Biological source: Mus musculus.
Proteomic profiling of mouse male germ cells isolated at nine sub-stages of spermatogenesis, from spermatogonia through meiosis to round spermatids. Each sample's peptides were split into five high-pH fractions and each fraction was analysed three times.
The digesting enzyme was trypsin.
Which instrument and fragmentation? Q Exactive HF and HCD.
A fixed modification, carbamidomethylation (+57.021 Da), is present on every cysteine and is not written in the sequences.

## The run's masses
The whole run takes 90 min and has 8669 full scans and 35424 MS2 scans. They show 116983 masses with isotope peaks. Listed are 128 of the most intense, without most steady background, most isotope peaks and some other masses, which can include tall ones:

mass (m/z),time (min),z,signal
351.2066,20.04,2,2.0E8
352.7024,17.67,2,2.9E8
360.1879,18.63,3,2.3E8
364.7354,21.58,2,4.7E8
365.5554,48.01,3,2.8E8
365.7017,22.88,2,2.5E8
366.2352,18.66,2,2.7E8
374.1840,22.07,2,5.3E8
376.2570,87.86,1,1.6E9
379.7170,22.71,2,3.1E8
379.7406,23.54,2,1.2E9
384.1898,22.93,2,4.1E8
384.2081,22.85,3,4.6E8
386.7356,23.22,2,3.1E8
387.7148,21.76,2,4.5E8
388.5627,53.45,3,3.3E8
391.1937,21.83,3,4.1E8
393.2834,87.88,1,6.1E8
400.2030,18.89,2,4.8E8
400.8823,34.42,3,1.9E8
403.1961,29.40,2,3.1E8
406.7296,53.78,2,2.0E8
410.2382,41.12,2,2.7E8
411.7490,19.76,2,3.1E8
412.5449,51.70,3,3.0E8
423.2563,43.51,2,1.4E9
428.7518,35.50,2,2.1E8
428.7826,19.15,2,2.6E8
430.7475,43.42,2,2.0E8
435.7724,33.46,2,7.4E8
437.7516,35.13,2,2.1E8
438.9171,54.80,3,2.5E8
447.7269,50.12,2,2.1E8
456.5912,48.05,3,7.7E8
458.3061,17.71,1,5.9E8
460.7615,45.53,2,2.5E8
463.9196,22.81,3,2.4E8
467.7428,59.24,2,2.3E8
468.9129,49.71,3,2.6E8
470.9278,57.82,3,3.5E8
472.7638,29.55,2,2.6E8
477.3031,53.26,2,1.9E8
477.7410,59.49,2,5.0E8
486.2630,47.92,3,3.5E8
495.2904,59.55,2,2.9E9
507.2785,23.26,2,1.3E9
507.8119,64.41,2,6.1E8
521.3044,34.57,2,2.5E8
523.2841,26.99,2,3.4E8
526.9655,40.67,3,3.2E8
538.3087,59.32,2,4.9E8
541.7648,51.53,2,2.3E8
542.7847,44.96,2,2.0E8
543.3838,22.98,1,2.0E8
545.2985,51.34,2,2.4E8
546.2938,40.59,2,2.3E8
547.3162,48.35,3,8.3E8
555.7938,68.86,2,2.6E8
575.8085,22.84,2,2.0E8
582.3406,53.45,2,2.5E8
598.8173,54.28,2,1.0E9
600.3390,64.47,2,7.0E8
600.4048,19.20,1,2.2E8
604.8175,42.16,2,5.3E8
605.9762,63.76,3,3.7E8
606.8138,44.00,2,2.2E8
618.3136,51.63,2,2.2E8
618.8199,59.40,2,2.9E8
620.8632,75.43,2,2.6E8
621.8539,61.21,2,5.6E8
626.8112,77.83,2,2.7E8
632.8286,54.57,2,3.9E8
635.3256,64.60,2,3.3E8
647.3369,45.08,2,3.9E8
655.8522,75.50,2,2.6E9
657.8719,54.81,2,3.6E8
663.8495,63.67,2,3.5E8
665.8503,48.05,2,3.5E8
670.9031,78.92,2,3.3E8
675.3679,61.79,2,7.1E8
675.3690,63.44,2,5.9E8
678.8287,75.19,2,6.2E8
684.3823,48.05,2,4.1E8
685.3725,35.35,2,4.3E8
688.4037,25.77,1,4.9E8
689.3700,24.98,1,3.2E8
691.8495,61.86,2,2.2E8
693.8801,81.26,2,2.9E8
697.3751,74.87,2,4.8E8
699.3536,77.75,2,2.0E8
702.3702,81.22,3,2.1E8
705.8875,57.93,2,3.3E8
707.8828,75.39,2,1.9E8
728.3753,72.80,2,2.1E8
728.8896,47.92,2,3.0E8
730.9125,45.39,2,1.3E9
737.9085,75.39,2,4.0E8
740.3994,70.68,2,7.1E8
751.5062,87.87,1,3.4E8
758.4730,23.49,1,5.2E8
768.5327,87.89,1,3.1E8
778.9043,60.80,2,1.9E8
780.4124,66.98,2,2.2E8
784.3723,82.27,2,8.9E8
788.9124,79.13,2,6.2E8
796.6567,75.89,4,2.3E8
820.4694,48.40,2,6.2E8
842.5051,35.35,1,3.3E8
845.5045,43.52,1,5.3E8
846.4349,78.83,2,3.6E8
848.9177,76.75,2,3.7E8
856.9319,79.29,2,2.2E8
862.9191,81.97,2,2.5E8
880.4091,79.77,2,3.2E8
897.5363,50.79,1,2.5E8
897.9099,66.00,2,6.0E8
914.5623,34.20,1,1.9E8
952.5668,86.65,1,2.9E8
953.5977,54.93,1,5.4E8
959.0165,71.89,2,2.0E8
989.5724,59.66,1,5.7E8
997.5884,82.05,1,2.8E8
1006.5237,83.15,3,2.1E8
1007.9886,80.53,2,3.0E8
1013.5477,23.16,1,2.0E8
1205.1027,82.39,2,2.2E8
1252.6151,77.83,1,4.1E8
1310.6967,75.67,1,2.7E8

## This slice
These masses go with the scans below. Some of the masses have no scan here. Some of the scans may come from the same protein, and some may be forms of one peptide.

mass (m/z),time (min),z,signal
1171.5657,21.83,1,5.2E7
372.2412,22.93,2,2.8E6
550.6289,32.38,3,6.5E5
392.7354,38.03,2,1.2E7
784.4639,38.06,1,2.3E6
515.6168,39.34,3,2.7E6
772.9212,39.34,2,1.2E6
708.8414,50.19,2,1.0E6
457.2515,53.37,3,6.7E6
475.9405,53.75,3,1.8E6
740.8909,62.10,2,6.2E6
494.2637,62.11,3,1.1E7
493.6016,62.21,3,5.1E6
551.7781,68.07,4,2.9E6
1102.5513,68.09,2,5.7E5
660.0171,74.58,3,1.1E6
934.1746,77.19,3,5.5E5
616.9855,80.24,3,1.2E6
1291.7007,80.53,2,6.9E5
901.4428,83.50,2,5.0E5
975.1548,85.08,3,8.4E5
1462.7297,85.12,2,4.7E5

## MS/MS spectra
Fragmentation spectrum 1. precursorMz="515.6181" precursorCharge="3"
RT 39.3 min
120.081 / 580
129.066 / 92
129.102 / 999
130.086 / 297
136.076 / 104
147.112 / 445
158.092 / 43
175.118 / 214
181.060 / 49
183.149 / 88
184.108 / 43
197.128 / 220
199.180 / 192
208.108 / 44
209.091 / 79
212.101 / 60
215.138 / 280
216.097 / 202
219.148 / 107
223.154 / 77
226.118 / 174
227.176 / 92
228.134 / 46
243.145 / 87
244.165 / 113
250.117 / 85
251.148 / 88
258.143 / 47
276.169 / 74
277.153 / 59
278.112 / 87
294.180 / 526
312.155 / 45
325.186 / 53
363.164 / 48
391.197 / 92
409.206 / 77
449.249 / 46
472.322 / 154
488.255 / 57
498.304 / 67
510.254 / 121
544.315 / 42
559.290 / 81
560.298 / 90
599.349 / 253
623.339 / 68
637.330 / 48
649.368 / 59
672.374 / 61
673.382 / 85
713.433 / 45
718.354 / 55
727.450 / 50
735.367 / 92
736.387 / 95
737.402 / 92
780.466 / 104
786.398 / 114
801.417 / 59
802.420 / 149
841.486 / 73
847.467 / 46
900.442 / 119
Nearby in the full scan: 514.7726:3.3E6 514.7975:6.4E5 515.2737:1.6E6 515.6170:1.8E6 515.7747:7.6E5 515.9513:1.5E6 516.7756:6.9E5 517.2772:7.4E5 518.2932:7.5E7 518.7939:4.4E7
Putative IDs: {"EISQFVNKPNLQK": "probable"}
Source protein: Golgb1 protein (Golgb1, B2RWW2)
Fragment ions: 147.112 [y(1) +K]; 599.349 [y(5)]; 727.450 [y(6) +K]; 841.486 [y(7) +N]; 544.315 [y(9)^2+ +FV]; 129.102 [y(1)-H2O]; 130.086 [y(1)-NH3]; 258.143 [y(2)-NH3]; 312.155 [b(3)-H2O]; 215.138 [a(2)]; 325.186 [internal PNL]; 363.164 [internal SQF]; 120.081 [F immonium]
Further peaks fit a co-eluting peptide: KNYLTDFK, charge 2, m/z 514.77; its peaks: 243.145 [b(2)]; 294.180 [y(2)]; 409.206 [y(3)]; 510.254 [y(4)]; 623.339 [y(5)]; 735.367 [b(6)]; 786.398 [y(6)]; 900.442 [y(7)]

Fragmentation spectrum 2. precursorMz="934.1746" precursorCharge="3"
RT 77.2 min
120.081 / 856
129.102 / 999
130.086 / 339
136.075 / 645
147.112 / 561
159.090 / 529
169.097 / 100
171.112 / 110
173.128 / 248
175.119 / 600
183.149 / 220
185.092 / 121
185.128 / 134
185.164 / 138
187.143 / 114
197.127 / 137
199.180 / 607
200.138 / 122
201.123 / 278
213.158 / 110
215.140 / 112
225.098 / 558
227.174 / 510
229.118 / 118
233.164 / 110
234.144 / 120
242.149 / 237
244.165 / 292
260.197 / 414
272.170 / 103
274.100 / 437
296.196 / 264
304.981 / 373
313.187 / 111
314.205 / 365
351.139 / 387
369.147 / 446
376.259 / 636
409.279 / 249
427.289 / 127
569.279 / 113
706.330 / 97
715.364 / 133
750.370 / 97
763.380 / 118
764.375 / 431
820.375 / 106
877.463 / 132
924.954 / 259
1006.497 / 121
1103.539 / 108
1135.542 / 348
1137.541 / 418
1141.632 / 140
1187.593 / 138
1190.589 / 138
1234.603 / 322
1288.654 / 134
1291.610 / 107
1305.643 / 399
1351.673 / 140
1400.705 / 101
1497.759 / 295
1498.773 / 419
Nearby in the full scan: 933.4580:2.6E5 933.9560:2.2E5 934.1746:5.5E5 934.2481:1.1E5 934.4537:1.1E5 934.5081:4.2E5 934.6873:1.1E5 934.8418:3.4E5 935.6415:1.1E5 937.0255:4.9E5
Putative IDs: {"IISLLSGKEEAIQLAVEELHQQHSK": "secure"}
Source protein: Golgb1 protein (Golgb1, B2RWW2)
Fragment ions: 147.112 [y(1) +K]; 234.144 [y(2) +S]; 764.375 [y(6)]; 877.463 [y(7) +L]; 1006.497 [y(8) +E]; 1135.542 [y(9) +E]; 1234.603 [y(10) +V]; 1305.643 [y(11) +A]; 227.174 [b(2) +II]; 314.205 [b(3) +S]; 427.289 [b(4) +L]; 1141.632 [b(11)]; 129.102 [y(1)-H2O]; 130.086 [y(1)-NH3]; 296.196 [b(3)-H2O]; 409.279 [b(4)-H2O]; 199.180 [a(2)]; 313.187 [internal AIQ]

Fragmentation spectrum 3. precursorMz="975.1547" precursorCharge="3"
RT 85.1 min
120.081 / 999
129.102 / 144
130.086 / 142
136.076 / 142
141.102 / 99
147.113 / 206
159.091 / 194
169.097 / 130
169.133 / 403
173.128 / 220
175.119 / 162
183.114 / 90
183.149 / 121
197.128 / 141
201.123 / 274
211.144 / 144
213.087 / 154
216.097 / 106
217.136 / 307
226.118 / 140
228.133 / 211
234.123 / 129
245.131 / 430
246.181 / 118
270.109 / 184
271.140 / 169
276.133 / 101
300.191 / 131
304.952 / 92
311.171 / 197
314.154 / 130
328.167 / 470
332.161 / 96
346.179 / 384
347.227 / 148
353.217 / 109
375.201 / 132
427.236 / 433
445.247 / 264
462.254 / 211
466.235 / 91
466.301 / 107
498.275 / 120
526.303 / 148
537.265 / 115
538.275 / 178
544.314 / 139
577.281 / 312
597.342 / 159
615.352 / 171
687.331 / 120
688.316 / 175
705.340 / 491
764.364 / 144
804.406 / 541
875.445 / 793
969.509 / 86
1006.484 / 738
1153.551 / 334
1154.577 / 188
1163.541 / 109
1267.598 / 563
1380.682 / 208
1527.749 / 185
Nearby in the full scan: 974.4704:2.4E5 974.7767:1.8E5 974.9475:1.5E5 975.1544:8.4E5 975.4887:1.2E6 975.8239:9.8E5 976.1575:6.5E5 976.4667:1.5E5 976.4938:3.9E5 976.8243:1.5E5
Putative IDs: {"LMTVVAGPDPVNTTFLNFMAVQDDTVK": "secure"}
Source protein: 1-phosphatidylinositol 4,5-bisphosphate phosphodiesterase beta-3 (Plcb3, P51432)
Fragment ions: 147.113 [y(1) +K]; 246.181 [y(2) +V]; 347.227 [y(3) +T]; 462.254 [y(4) +D]; 577.281 [y(5) +D]; 705.340 [y(6) +Q]; 804.406 [y(7) +V]; 875.445 [y(8) +A]; 1006.484 [y(9) +M]; 1153.551 [y(10) +F]; 1267.598 [y(11) +N]; 1380.682 [y(12) +L]; 1527.749 [y(13) +F]; 245.131 [b(2) +LM]; 346.179 [b(3) +T]; 445.247 [b(4) +V]; 544.314 [b(5) +V]; 615.352 [b(6) +A]; 129.102 [y(1)-H2O]; 130.086 [y(1)-NH3]; 687.331 [y(6)-H2O]; 688.316 [y(6)-NH3]; 328.167 [b(3)-H2O]; 427.236 [b(4)-H2O]; 526.303 [b(5)-H2O]; 597.342 [b(6)-H2O]; 217.136 [a(2)]; 169.133 [internal PV-CO]; 173.128 [internal TV-CO]; 183.114 [internal TV-H2O]; 197.128 [internal PV]; 201.123 [internal TV]; 213.087 [internal PD]; 216.097 [internal NT]; 226.118 [internal AGP]; 228.133 [internal LN]; 270.109 [internal GPD]; 300.191 [internal TVV]; 311.171 [internal PVN]; 314.154 [internal MTV-H2O]; 332.161 [internal MTV]; 375.201 [internal FLN]; 120.081 [F immonium]

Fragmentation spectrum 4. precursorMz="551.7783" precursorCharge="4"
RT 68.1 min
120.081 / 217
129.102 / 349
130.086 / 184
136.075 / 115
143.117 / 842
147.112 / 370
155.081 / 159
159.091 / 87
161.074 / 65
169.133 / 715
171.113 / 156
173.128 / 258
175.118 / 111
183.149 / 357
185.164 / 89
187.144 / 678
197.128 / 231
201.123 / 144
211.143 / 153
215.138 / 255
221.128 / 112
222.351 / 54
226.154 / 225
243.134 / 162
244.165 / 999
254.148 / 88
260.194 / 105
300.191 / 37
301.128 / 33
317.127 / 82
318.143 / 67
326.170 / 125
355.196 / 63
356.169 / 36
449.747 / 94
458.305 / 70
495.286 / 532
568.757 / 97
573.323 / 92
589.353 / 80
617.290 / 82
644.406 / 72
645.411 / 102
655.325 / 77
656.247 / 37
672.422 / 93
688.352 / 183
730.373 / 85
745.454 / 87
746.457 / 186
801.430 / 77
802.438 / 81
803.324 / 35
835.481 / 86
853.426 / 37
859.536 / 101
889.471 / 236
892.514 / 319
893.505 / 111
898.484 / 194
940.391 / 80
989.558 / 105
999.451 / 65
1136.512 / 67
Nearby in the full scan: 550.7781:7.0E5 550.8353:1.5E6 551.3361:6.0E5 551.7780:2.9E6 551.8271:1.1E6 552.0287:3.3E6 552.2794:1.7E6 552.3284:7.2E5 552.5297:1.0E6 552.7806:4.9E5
Putative IDs: {"GLPVGMQMHAFHPIDSLEPK": "probable"}
Source protein: AP-3 complex subunit beta-1 (Ap3b1, Q9Z1T1)
Fragment ions: 147.112 [y(1) +K]; 244.165 [y(2) +P]; 573.323 [y(5) +SLE]; 688.352 [y(6) +D]; 801.430 [y(7) +I]; 898.484 [y(8) +P]; 449.747 [y(8)^2+]; 171.113 [b(2) +GL]; 129.102 [y(1)-H2O]; 130.086 [y(1)-NH3]; 226.154 [y(2)-H2O]; 355.196 [y(3)-H2O]; 143.117 [a(2)]; 254.148 [internal PVG]; 317.127 [internal GMQ]; 326.170 [internal PID]; 356.169 [internal HAF]; 655.325 [internal PIDSLE]; 120.081 [F immonium]

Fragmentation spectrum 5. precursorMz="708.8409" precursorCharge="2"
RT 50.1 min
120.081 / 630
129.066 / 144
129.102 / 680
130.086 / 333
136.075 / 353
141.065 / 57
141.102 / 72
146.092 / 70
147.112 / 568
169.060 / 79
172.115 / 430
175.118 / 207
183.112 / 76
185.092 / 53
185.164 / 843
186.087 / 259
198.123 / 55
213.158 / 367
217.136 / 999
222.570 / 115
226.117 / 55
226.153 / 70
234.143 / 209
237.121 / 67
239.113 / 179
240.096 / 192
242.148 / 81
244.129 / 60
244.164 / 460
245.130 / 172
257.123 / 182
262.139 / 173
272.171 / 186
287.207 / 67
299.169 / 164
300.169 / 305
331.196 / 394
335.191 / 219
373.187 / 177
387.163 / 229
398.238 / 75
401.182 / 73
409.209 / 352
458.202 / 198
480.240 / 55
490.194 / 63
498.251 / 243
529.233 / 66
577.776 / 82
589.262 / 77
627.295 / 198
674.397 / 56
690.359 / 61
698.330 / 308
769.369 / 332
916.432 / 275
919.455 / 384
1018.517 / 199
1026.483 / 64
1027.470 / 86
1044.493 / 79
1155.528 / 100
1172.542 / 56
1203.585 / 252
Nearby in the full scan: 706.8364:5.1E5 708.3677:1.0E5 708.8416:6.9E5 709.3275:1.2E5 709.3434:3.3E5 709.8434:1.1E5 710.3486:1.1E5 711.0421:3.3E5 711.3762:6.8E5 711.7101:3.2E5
Putative IDs: {"MIQQFAAEYTSK": "secure"}
Source protein: Ligand dependent nuclear receptor corepressor (Lcor, A0A571BF12)
Fragment ions: 147.112 [y(1) +K]; 234.143 [y(2) +S]; 335.191 [y(3) +T]; 498.251 [y(4) +Y]; 627.295 [y(5) +E]; 698.330 [y(6) +A]; 769.369 [y(7) +A]; 916.432 [y(8) +F]; 1044.493 [y(9) +Q]; 1172.542 [y(10) +Q]; 245.130 [b(2) +MI]; 373.187 [b(3) +Q]; 129.102 [y(1)-H2O]; 130.086 [y(1)-NH3]; 480.240 [y(4)-H2O]; 1026.483 [y(9)-H2O]; 1027.470 [y(9)-NH3]; 1155.528 [y(10)-NH3]; 577.776 [y(10)-H2O^2+]; 217.136 [a(2)]; 242.148 [internal IQ]; 257.123 [internal QQ]; 120.081 [F immonium]; 136.075 [Y immonium]

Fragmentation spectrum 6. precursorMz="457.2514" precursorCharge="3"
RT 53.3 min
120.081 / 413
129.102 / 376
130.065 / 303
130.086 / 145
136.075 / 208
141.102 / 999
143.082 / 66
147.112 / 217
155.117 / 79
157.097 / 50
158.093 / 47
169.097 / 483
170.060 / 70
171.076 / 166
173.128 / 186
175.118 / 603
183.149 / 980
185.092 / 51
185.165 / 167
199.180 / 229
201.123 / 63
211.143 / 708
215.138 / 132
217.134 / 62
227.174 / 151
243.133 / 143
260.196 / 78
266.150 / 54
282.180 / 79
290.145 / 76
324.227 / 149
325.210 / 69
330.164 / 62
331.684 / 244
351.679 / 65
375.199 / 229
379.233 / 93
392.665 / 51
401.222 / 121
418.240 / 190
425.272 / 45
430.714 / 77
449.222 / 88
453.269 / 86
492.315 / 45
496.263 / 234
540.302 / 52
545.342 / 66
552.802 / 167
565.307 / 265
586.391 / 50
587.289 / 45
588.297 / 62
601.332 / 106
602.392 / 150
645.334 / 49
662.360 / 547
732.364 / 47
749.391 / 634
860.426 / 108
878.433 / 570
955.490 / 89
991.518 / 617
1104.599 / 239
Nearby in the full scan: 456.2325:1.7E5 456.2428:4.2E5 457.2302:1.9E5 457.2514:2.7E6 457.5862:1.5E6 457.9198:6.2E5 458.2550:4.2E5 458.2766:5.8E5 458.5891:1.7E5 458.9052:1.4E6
Putative IDs: {"PAPLLESPFKDR": "secure"}
Source protein: AP-3 complex subunit beta-1 (Ap3b1, Q9Z1T1)
Fragment ions: 175.118 [y(1) +R]; 290.145 [y(2) +D]; 418.240 [y(3) +K]; 565.307 [y(4) +F]; 662.360 [y(5) +P]; 331.684 [y(5)^2+]; 749.391 [y(6) +S]; 375.199 [y(6)^2+]; 878.433 [y(7) +E]; 991.518 [y(8) +L]; 496.263 [y(8)^2+]; 1104.599 [y(9) +L]; 552.802 [y(9)^2+]; 601.332 [y(10)^2+ +P]; 401.222 [y(10)^3+]; 169.097 [b(2) +PA]; 266.150 [b(3) +P]; 379.233 [b(4) +L]; 492.315 [b(5) +L]; 158.093 [y(1)-NH3]; 645.334 [y(5)-NH3]; 732.364 [y(6)-NH3]; 860.426 [y(7)-H2O]; 430.714 [y(7)-H2O^2+]; 141.102 [a(2)]; 157.097 [internal SP-CO]; 183.149 [internal PL-CO]; 185.092 [internal SP]; 199.180 [internal LL-CO]; 211.143 [internal PL]; 215.138 [internal LE-CO]; 227.174 [internal LL]; 243.133 [internal LE]; 282.180 [internal APL]; 324.227 [internal PLL]; 330.164 [internal LES]; 453.269 [internal PLLE]; 540.302 [internal PLLES]; 120.081 [F immonium]

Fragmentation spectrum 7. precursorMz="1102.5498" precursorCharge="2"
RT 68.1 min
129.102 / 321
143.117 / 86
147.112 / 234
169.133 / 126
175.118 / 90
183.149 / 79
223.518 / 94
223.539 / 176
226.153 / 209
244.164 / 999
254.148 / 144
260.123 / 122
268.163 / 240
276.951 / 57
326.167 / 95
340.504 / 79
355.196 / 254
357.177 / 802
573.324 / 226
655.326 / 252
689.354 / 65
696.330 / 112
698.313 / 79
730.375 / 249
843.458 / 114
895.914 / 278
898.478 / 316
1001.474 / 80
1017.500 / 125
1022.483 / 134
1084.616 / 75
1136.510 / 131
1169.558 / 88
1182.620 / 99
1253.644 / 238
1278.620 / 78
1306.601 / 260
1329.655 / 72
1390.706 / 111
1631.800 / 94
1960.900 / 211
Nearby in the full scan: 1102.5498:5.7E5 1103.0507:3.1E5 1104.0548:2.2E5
Same neutral mass as scan 4, in a different charge state and at about the same time. Shared peaks include that scan's y(1), y(2), y(5) and y(8).
Putative IDs: {"GLPVGMQMHAFHPIDSLEPK": "secure"}
Source protein: AP-3 complex subunit beta-1 (Ap3b1, Q9Z1T1)
Fragment ions: 147.112 [y(1) +K]; 244.164 [y(2) +P]; 573.324 [y(5) +SLE]; 898.478 [y(8) +PID]; 1182.620 [y(10) +FH]; 1253.644 [y(11) +A]; 1390.706 [y(12) +H]; 1017.500 [y(18)^2+]; 268.163 [b(3) +GLP]; 1022.483 [b(10)]; 1169.558 [b(11) +F]; 1306.601 [b(12) +H]; 1631.800 [b(15) +PID]; 129.102 [y(1)-H2O]; 226.153 [y(2)-H2O]; 355.196 [y(3)-H2O]; 143.117 [a(2)]; 1278.620 [a(12)]; 254.148 [internal PVG]; 655.326 [internal PIDSLE]

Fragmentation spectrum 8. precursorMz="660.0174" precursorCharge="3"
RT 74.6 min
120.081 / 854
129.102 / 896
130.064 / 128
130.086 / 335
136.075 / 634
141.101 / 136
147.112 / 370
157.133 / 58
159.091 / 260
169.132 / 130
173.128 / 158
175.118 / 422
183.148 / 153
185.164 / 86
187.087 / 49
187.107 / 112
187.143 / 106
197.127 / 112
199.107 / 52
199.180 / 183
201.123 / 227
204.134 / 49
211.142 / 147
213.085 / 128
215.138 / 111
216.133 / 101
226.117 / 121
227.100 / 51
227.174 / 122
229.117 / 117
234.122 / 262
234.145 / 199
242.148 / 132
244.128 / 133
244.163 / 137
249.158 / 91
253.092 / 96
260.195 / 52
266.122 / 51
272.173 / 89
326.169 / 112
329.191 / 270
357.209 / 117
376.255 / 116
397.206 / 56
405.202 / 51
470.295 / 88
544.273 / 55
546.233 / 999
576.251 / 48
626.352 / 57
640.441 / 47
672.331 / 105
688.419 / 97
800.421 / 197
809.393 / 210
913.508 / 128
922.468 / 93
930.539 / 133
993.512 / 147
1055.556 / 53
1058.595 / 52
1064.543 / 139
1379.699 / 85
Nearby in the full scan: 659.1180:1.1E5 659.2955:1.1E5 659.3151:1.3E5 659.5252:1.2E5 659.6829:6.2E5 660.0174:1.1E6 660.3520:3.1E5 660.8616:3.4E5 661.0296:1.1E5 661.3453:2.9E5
Putative IDs: {"KDLIQSDIAALHQFYSK selected as M+1": "secure"}
Source protein: N-lysine methyltransferase SMYD2 (Smyd2, Q8R5A0)
Fragment ions: 147.112 [y(1) +K]; 234.145 [y(2) +S]; 397.206 [y(3) +Y]; 199.107 [y(3)^2+]; 544.273 [y(4) +F]; 672.331 [y(5) +Q]; 809.393 [y(6) +H]; 405.202 [y(6)^2+]; 922.468 [y(7) +L]; 993.512 [y(8) +A]; 1064.543 [y(9) +A]; 1379.699 [y(12) +SDI]; 244.128 [b(2) +KD]; 357.209 [b(3) +L]; 470.295 [b(4) +I]; 800.421 [b(7) +QSD]; 913.508 [b(8) +I]; 1055.556 [b(10) +AA]; 129.102 [y(1)-H2O]; 130.086 [y(1)-NH3]; 226.117 [b(2)-H2O]; 227.100 [b(2)-NH3]; 216.133 [a(2)]; 576.251 [internal HQFY]; 120.081 [F immonium]; 136.075 [Y immonium]

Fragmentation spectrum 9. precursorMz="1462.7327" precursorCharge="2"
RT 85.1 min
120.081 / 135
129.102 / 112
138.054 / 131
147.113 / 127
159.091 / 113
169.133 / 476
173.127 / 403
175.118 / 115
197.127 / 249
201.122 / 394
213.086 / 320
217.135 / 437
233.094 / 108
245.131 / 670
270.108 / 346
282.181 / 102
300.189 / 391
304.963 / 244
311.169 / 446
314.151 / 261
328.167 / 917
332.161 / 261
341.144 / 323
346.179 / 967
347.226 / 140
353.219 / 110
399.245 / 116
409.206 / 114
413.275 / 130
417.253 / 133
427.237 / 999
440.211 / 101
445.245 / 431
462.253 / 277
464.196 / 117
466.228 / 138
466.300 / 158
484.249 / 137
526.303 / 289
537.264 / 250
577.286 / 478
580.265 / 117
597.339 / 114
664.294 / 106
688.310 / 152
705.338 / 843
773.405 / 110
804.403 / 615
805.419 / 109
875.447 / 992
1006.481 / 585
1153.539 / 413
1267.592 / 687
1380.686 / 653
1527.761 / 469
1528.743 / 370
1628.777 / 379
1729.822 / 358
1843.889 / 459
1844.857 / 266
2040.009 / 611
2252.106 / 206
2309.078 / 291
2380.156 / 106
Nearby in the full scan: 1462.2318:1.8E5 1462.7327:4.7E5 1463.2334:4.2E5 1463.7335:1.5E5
Putative IDs: {"LMTVVAGPDPVNTTFLNFMAVQDDTVK selected as M+1": "secure"}
Source protein: 1-phosphatidylinositol 4,5-bisphosphate phosphodiesterase beta-3 (Plcb3, P51432)
Fragment ions: 147.113 [y(1) +K]; 347.226 [y(3) +TV]; 462.253 [y(4) +D]; 577.286 [y(5) +D]; 705.338 [y(6) +Q]; 804.403 [y(7) +V]; 875.447 [y(8) +A]; 1006.481 [y(9) +M]; 1153.539 [y(10) +F]; 1267.592 [y(11) +N]; 1380.686 [y(12) +L]; 1527.761 [y(13) +F]; 1628.777 [y(14) +T]; 1729.822 [y(15) +T]; 1843.889 [y(16) +N]; 2040.009 [y(18) +PV]; 2252.106 [y(20) +PD]; 2309.078 [y(21) +G]; 2380.156 [y(22) +A]; 245.131 [b(2) +LM]; 346.179 [b(3) +T]; 445.245 [b(4) +V]; 129.102 [y(1)-H2O]; 688.310 [y(6)-NH3]; 328.167 [b(3)-H2O]; 427.237 [b(4)-H2O]; 526.303 [b(5)-H2O]; 597.339 [b(6)-H2O]; 217.135 [a(2)]; 417.253 [a(4)]; 169.133 [internal PV-CO]; 173.127 [internal TV-CO]; 197.127 [internal PV]; 201.122 [internal TV]; 213.086 [internal PD]; 233.094 [internal MT]; 270.108 [internal GPD]; 282.181 [internal TVV-H2O]; 300.189 [internal TVV]; 311.169 [internal PVN]; 314.151 [internal MTV-H2O]; 332.161 [internal MTV]; 341.144 [internal AGPD]; 409.206 [internal PDPV]; 464.196 [internal NFMA]; 120.081 [F immonium]

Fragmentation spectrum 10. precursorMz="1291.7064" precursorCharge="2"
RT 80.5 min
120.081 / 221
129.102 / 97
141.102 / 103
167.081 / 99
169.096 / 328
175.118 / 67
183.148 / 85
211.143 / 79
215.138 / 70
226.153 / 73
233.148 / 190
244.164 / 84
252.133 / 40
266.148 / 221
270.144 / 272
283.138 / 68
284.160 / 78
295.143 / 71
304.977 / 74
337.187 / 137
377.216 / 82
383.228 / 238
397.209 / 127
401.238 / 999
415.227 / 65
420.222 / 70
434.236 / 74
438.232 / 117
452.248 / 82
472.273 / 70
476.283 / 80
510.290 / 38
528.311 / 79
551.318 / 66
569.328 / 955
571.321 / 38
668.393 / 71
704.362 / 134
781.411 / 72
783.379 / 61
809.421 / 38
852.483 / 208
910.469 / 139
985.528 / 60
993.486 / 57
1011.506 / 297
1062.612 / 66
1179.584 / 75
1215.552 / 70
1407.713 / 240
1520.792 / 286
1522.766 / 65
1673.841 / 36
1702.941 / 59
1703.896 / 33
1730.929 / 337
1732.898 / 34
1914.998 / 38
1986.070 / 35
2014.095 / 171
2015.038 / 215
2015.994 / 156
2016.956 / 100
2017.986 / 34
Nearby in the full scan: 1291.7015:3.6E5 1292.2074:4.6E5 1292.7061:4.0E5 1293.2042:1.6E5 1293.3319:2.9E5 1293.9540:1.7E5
Putative IDs: {"KPSPTQAAETPALDLPLPSVPAPATL": "secure"}
Source protein: Negative elongation factor B (Nelfb, Q8C4Y3)
Fragment ions: 233.148 [y(2) +TL]; 401.238 [y(4) +PA]; 472.273 [y(5) +A]; 569.328 [y(6) +P]; 668.393 [y(7) +V]; 852.483 [y(9) +PS]; 1062.612 [y(11) +PL]; 226.153 [b(2) +KP]; 781.411 [b(8)]; 910.469 [b(9) +E]; 1011.506 [b(10) +T]; 1179.584 [b(12) +PA]; 1407.713 [b(14) +LD]; 704.362 [b(14)^2+]; 1520.792 [b(15) +L]; 809.421 [b(16)^2+ +P]; 1730.929 [b(17) +L]; 1914.998 [b(19) +PS]; 2014.095 [b(20) +V]; 215.138 [y(2)-H2O]; 383.228 [y(4)-H2O]; 551.318 [y(6)-H2O]; 993.486 [b(10)-H2O]; 1702.941 [a(17)]; 1986.070 [a(20)]; 141.102 [internal PA-CO]; 169.096 [internal PA]; 183.148 [internal LP-CO]; 211.143 [internal LP]; 252.133 [internal TPA-H2O]; 266.148 [internal PAP]; 270.144 [internal TPA]; 284.160 [internal PSV]; 337.187 [internal PAPA]; 397.209 [internal PALD]; 438.232 [internal PAPAT]; 452.248 [internal PSVPA]; 510.290 [internal PALDL]

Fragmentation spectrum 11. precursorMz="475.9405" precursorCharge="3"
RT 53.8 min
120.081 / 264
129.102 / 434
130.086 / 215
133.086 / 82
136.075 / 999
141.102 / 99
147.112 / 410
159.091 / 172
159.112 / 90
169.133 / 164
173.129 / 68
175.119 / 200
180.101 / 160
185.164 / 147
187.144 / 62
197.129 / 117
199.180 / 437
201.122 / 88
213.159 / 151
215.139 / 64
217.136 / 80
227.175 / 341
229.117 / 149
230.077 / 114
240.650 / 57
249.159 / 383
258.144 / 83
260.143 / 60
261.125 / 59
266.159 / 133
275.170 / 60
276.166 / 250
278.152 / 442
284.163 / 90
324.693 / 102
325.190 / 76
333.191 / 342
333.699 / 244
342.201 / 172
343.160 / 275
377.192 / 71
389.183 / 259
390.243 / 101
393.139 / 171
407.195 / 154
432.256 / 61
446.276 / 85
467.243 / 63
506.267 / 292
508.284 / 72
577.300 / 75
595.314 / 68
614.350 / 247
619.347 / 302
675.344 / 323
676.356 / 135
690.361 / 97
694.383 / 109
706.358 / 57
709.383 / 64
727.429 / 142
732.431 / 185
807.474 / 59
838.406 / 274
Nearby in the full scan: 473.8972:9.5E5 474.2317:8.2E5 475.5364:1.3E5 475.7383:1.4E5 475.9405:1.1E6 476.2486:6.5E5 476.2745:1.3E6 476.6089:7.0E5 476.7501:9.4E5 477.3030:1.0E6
Putative IDs: {"HKELSVLLVEMK": "secure"}
Source protein: Golgb1 protein (Golgb1, B2RWW2)
Fragment ions: 147.112 [y(1) +K]; 278.152 [y(2) +M]; 407.195 [y(3) +E]; 506.267 [y(4) +V]; 619.347 [y(5) +L]; 732.431 [y(6) +L]; 266.159 [b(2) +HK]; 508.284 [b(4) +EL]; 595.314 [b(5) +S]; 694.383 [b(6) +V]; 807.474 [b(7) +L]; 129.102 [y(1)-H2O]; 130.086 [y(1)-NH3]; 260.143 [y(2)-H2O]; 261.125 [y(2)-NH3]; 389.183 [y(3)-H2O]; 377.192 [b(3)-H2O]; 577.300 [b(5)-H2O]; 342.201 [internal LVE]

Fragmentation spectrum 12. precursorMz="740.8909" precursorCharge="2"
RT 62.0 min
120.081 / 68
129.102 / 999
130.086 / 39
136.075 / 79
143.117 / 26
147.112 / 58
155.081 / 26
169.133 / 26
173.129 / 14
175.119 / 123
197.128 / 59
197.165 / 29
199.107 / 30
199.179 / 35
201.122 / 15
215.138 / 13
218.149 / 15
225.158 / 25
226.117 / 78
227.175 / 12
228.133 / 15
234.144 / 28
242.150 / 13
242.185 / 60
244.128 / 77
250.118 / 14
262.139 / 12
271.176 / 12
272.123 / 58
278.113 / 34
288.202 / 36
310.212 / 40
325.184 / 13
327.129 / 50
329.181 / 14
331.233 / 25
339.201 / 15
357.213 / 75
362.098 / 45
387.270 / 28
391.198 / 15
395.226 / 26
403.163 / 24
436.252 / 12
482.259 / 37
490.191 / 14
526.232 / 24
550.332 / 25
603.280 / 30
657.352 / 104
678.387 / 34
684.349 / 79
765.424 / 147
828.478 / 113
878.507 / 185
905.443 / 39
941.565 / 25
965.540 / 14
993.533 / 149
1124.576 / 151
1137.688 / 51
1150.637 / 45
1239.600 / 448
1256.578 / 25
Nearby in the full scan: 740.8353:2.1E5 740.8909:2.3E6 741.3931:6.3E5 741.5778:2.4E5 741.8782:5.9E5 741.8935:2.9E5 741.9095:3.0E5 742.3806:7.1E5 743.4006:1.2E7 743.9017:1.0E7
Putative IDs: {"LKDMDLSQYVIR": "secure"}
Source protein: RNA cytidine acetyltransferase (Nat10, Q8K224)
Fragment ions: 175.119 [y(1) +R]; 288.202 [y(2) +I]; 387.270 [y(3) +V]; 550.332 [y(4) +Y]; 678.387 [y(5) +Q]; 765.424 [y(6) +S]; 878.507 [y(7) +L]; 993.533 [y(8) +D]; 1124.576 [y(9) +M]; 1239.600 [y(10) +D]; 684.349 [y(11)^2+ +K]; 242.185 [b(2) +LK]; 357.213 [b(3) +D]; 603.280 [b(5) +MD]; 271.176 [y(2)-NH3]; 225.158 [b(2)-NH3]; 339.201 [b(3)-H2O]; 173.129 [internal LS-CO]; 201.122 [internal LS]; 244.128 [internal KD]; 329.181 [internal LSQ]; 362.098 [internal DMD]; 391.198 [internal QYV]; 136.075 [Y immonium]

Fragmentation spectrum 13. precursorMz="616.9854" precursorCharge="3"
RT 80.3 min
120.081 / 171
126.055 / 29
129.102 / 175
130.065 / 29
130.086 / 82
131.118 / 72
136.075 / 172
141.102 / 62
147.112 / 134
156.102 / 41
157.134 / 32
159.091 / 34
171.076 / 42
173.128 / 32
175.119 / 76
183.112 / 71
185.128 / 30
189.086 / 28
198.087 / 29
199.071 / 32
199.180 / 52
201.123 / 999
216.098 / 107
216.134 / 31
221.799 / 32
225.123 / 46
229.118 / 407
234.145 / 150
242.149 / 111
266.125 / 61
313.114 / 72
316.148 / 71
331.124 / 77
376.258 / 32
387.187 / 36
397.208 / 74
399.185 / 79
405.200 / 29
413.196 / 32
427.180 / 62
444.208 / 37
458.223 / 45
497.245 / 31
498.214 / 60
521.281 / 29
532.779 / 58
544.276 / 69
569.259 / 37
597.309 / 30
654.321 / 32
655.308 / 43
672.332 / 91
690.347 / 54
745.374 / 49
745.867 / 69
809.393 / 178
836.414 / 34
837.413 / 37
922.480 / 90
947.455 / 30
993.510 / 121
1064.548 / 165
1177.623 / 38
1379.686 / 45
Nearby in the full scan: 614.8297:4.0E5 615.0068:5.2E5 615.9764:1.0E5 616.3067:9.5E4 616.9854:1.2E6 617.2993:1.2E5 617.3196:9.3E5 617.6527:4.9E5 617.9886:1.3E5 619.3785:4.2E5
Putative IDs: {"DLIQSDIAALHQFYSK": "secure"}
Source protein: N-lysine methyltransferase SMYD2 (Smyd2, Q8R5A0)
Fragment ions: 147.112 [y(1) +K]; 234.145 [y(2) +S]; 397.208 [y(3) +Y]; 544.276 [y(4) +F]; 809.393 [y(6) +HQ]; 405.200 [y(6)^2+]; 922.480 [y(7) +L]; 993.510 [y(8) +A]; 1064.548 [y(9) +A]; 532.779 [y(9)^2+]; 1379.686 [y(12) +SDI]; 690.347 [y(12)^2+]; 229.118 [b(2) +DL]; 1177.623 [b(11)]; 129.102 [y(1)-H2O]; 130.086 [y(1)-NH3]; 216.134 [y(2)-H2O]; 655.308 [y(5)-NH3]; 745.374 [y(13)-H2O^2+]; 745.867 [y(13)-NH3^2+]; 201.123 [a(2)]; 157.134 [internal IA-CO]; 185.128 [internal IA]; 198.087 [internal QS-H2O]; 216.098 [internal QS]; 242.149 [internal IQ]; 266.125 [internal HQ]; 313.114 [internal QSD-H2O]; 316.148 [internal SDI]; 331.124 [internal QSD]; 387.187 [internal SDIA]; 444.208 [internal IQSD]; 120.081 [F immonium]; 136.075 [Y immonium]

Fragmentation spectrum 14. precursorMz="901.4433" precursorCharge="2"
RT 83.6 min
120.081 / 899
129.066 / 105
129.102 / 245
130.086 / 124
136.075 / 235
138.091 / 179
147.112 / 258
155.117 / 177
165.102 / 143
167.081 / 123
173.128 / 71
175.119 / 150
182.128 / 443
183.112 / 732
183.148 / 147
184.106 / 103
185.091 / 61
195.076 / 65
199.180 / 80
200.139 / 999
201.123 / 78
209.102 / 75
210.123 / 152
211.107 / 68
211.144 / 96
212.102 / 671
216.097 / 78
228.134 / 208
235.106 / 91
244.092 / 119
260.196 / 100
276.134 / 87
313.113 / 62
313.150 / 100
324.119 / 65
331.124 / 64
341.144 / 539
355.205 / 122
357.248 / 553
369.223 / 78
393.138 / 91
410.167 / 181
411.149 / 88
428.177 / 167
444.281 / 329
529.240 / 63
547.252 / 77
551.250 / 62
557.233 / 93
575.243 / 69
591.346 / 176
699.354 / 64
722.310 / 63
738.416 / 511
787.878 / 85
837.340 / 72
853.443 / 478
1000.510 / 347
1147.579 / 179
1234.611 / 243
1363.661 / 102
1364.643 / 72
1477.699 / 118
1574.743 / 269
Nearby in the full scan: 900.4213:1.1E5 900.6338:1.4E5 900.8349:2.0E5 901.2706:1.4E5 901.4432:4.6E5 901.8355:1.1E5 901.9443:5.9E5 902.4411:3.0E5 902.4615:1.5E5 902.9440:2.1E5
Putative IDs: {"QVPNESFFN(+0.98)FFSPLK": "secure"}
Source protein: Nucleosome assembly protein 1-like 4 (Nap1l4, Q78ZA7)
Fragment ions: 147.112 [y(1) +K]; 260.196 [y(2) +L]; 357.248 [y(3) +P]; 444.281 [y(4) +S]; 591.346 [y(5) +F]; 738.416 [y(6) +F]; 853.443 [y(7) +N(+0.98)]; 1000.510 [y(8) +F]; 1147.579 [y(9) +F]; 1234.611 [y(10) +S]; 1363.661 [y(11) +E]; 1477.699 [y(12) +N]; 1574.743 [y(13) +P]; 787.878 [y(13)^2+]; 228.134 [b(2) +QV]; 129.102 [y(1)-H2O]; 130.086 [y(1)-NH3]; 210.123 [b(2)-H2O]; 211.107 [b(2)-NH3]; 551.250 [b(5)-NH3]; 200.139 [a(2)]; 167.081 [internal SP-H2O]; 183.148 [internal PL-CO]; 184.106 [internal PN-CO]; 185.091 [internal SP]; 211.144 [internal PL]; 212.102 [internal PN]; 216.097 [internal NE-CO]; 235.106 [internal SF]; 244.092 [internal NE]; 313.113 [internal NES-H2O]; 331.124 [internal NES]; 341.144 [internal PNE]; 410.167 [internal FFN(+0.98)]; 428.177 [internal PNES]; 575.243 [internal PNESF]; 722.310 [internal PNESFF]; 120.081 [F immonium]

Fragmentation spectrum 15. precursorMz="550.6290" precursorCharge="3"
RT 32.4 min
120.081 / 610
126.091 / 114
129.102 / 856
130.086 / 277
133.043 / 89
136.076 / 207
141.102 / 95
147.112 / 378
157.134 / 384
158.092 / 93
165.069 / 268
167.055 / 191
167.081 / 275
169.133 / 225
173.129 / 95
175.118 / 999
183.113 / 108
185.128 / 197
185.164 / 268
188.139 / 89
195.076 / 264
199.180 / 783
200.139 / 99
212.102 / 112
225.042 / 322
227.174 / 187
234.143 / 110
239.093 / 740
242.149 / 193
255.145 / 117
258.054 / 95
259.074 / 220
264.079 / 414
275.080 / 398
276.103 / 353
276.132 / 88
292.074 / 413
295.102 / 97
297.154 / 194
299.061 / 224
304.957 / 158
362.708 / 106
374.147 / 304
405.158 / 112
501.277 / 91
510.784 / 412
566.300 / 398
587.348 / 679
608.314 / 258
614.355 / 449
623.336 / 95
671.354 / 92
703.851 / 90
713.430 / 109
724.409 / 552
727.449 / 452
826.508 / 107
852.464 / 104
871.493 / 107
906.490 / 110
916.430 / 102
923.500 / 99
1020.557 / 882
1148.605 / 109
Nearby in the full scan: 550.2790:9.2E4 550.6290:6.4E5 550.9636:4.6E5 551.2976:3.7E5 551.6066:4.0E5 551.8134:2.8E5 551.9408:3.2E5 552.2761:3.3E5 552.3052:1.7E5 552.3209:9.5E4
Putative IDs: {"LLQM(+15.99)QPAQHGEIIR": "secure"}
Source protein: AP-3 complex subunit beta-1 (Ap3b1, Q9Z1T1)
Fragment ions: 175.118 [y(1) +R]; 587.348 [y(5)]; 724.409 [y(6) +H]; 362.708 [y(6)^2+]; 852.464 [y(7) +Q]; 923.500 [y(8) +A]; 1020.557 [y(9) +P]; 510.784 [y(9)^2+]; 1148.605 [y(10) +Q]; 227.174 [b(2) +LL]; 158.092 [y(1)-NH3]; 566.300 [y(10)-NH3^2+]; 703.851 [y(12)-NH3^2+]; 199.180 [a(2)]; 297.154 [internal QPA]
Further peaks fit a co-eluting peptide: CNVIITQPR, charge 2, m/z 550.80; its peaks: 275.080 [b(2)]; 374.147 [b(3)]; 501.277 [y(4)]; 614.355 [y(5)]; 826.508 [y(7)]

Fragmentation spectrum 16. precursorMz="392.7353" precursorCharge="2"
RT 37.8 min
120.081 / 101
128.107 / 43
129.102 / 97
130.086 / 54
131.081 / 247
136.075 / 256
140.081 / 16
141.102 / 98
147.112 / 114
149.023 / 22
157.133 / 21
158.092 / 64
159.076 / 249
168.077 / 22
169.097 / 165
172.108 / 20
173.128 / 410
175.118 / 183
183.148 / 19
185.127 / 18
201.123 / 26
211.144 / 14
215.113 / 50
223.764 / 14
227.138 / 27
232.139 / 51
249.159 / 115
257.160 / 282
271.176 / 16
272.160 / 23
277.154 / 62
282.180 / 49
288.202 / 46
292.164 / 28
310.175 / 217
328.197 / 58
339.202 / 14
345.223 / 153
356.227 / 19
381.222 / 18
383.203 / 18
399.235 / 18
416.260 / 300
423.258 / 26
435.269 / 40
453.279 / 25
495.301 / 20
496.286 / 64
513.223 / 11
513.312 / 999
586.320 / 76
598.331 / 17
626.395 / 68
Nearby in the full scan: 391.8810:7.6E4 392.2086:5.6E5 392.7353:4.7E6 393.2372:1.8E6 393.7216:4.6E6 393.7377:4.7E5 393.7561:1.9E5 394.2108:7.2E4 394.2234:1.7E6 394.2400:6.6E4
Putative IDs: {"SALPALGR": "secure"}
Source protein: RNA cytidine acetyltransferase (Nat10, Q8K224)
Fragment ions: 175.118 [y(1) +R]; 232.139 [y(2) +G]; 345.223 [y(3) +L]; 416.260 [y(4) +A]; 513.312 [y(5) +P]; 257.160 [y(5)^2+]; 626.395 [y(6) +L]; 159.076 [b(2) +SA]; 272.160 [b(3) +L]; 158.092 [y(1)-NH3]; 215.113 [y(2)-NH3]; 328.197 [y(3)-NH3]; 399.235 [y(4)-NH3]; 496.286 [y(5)-NH3]; 131.081 [a(2)]; 141.102 [internal PA-CO]; 157.133 [internal AL-CO]; 169.097 [internal PA]; 183.148 [internal LP-CO]; 185.127 [internal AL]; 211.144 [internal LP]; 282.180 [internal ALP]; 339.202 [internal PALG]

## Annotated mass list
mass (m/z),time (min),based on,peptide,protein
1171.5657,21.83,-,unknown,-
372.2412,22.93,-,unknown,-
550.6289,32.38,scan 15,LLQM(+15.99)QPAQHGEIIR,Ap3b1
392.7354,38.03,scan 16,SALPALGR,Nat10
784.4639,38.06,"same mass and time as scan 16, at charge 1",SALPALGR,Nat10
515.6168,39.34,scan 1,EISQFVNKPNLQK,Golgb1
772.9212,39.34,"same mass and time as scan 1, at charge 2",EISQFVNKPNLQK,Golgb1
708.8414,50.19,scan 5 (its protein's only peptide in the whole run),MIQQFAAEYTSK,Lcor (rests on one peptide)
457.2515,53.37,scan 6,PAPLLESPFKDR,Ap3b1
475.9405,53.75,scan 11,HKELSVLLVEMK,Golgb1
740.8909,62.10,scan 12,LKDMDLSQYVIR,Nat10
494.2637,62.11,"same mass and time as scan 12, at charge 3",LKDMDLSQYVIR,Nat10
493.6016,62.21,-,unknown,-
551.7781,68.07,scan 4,GLPVGMQMHAFHPIDSLEPK,Ap3b1
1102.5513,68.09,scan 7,GLPVGMQMHAFHPIDSLEPK,Ap3b1
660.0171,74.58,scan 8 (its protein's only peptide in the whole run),KDLIQSDIAALHQFYSK selected as M+1,Smyd2 (rests on one peptide)
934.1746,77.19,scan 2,IISLLSGKEEAIQLAVEELHQQHSK,Golgb1
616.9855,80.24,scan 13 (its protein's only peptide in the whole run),DLIQSDIAALHQFYSK,Smyd2 (rests on one peptide)
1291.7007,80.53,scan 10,KPSPTQAAETPALDLPLPSVPAPATL,Nelfb
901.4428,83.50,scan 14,QVPNESFFN(+0.98)FFSPLK,Nap1l4
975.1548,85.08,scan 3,LMTVVAGPDPVNTTFLNFMAVQDDTVK,Plcb3
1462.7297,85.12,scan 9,LMTVVAGPDPVNTTFLNFMAVQDDTVK selected as M+1,Plcb3

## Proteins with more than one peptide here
- Scans 1, 2 and 11: 3 peptides of Golgb1 protein (Golgb1, B2RWW2). These scans cover residues 441-453, 566-577 and 2372-2396 of its 3238 residues.
- Scans 4, 6, 7 and 15: 3 peptides of AP-3 complex subunit beta-1 (Ap3b1, Q9Z1T1). These scans cover residues 469-482, 604-615 and 934-953 of its 1105 residues.
- Scans 8 and 13: 2 peptides of N-lysine methyltransferase SMYD2 (Smyd2, Q8R5A0). These scans cover residues 146-162 of its 433 residues.
- Scans 12 and 16: 2 peptides of RNA cytidine acetyltransferase (Nat10, Q8K224). These scans cover residues 803-810 and 955-966 of its 1024 residues.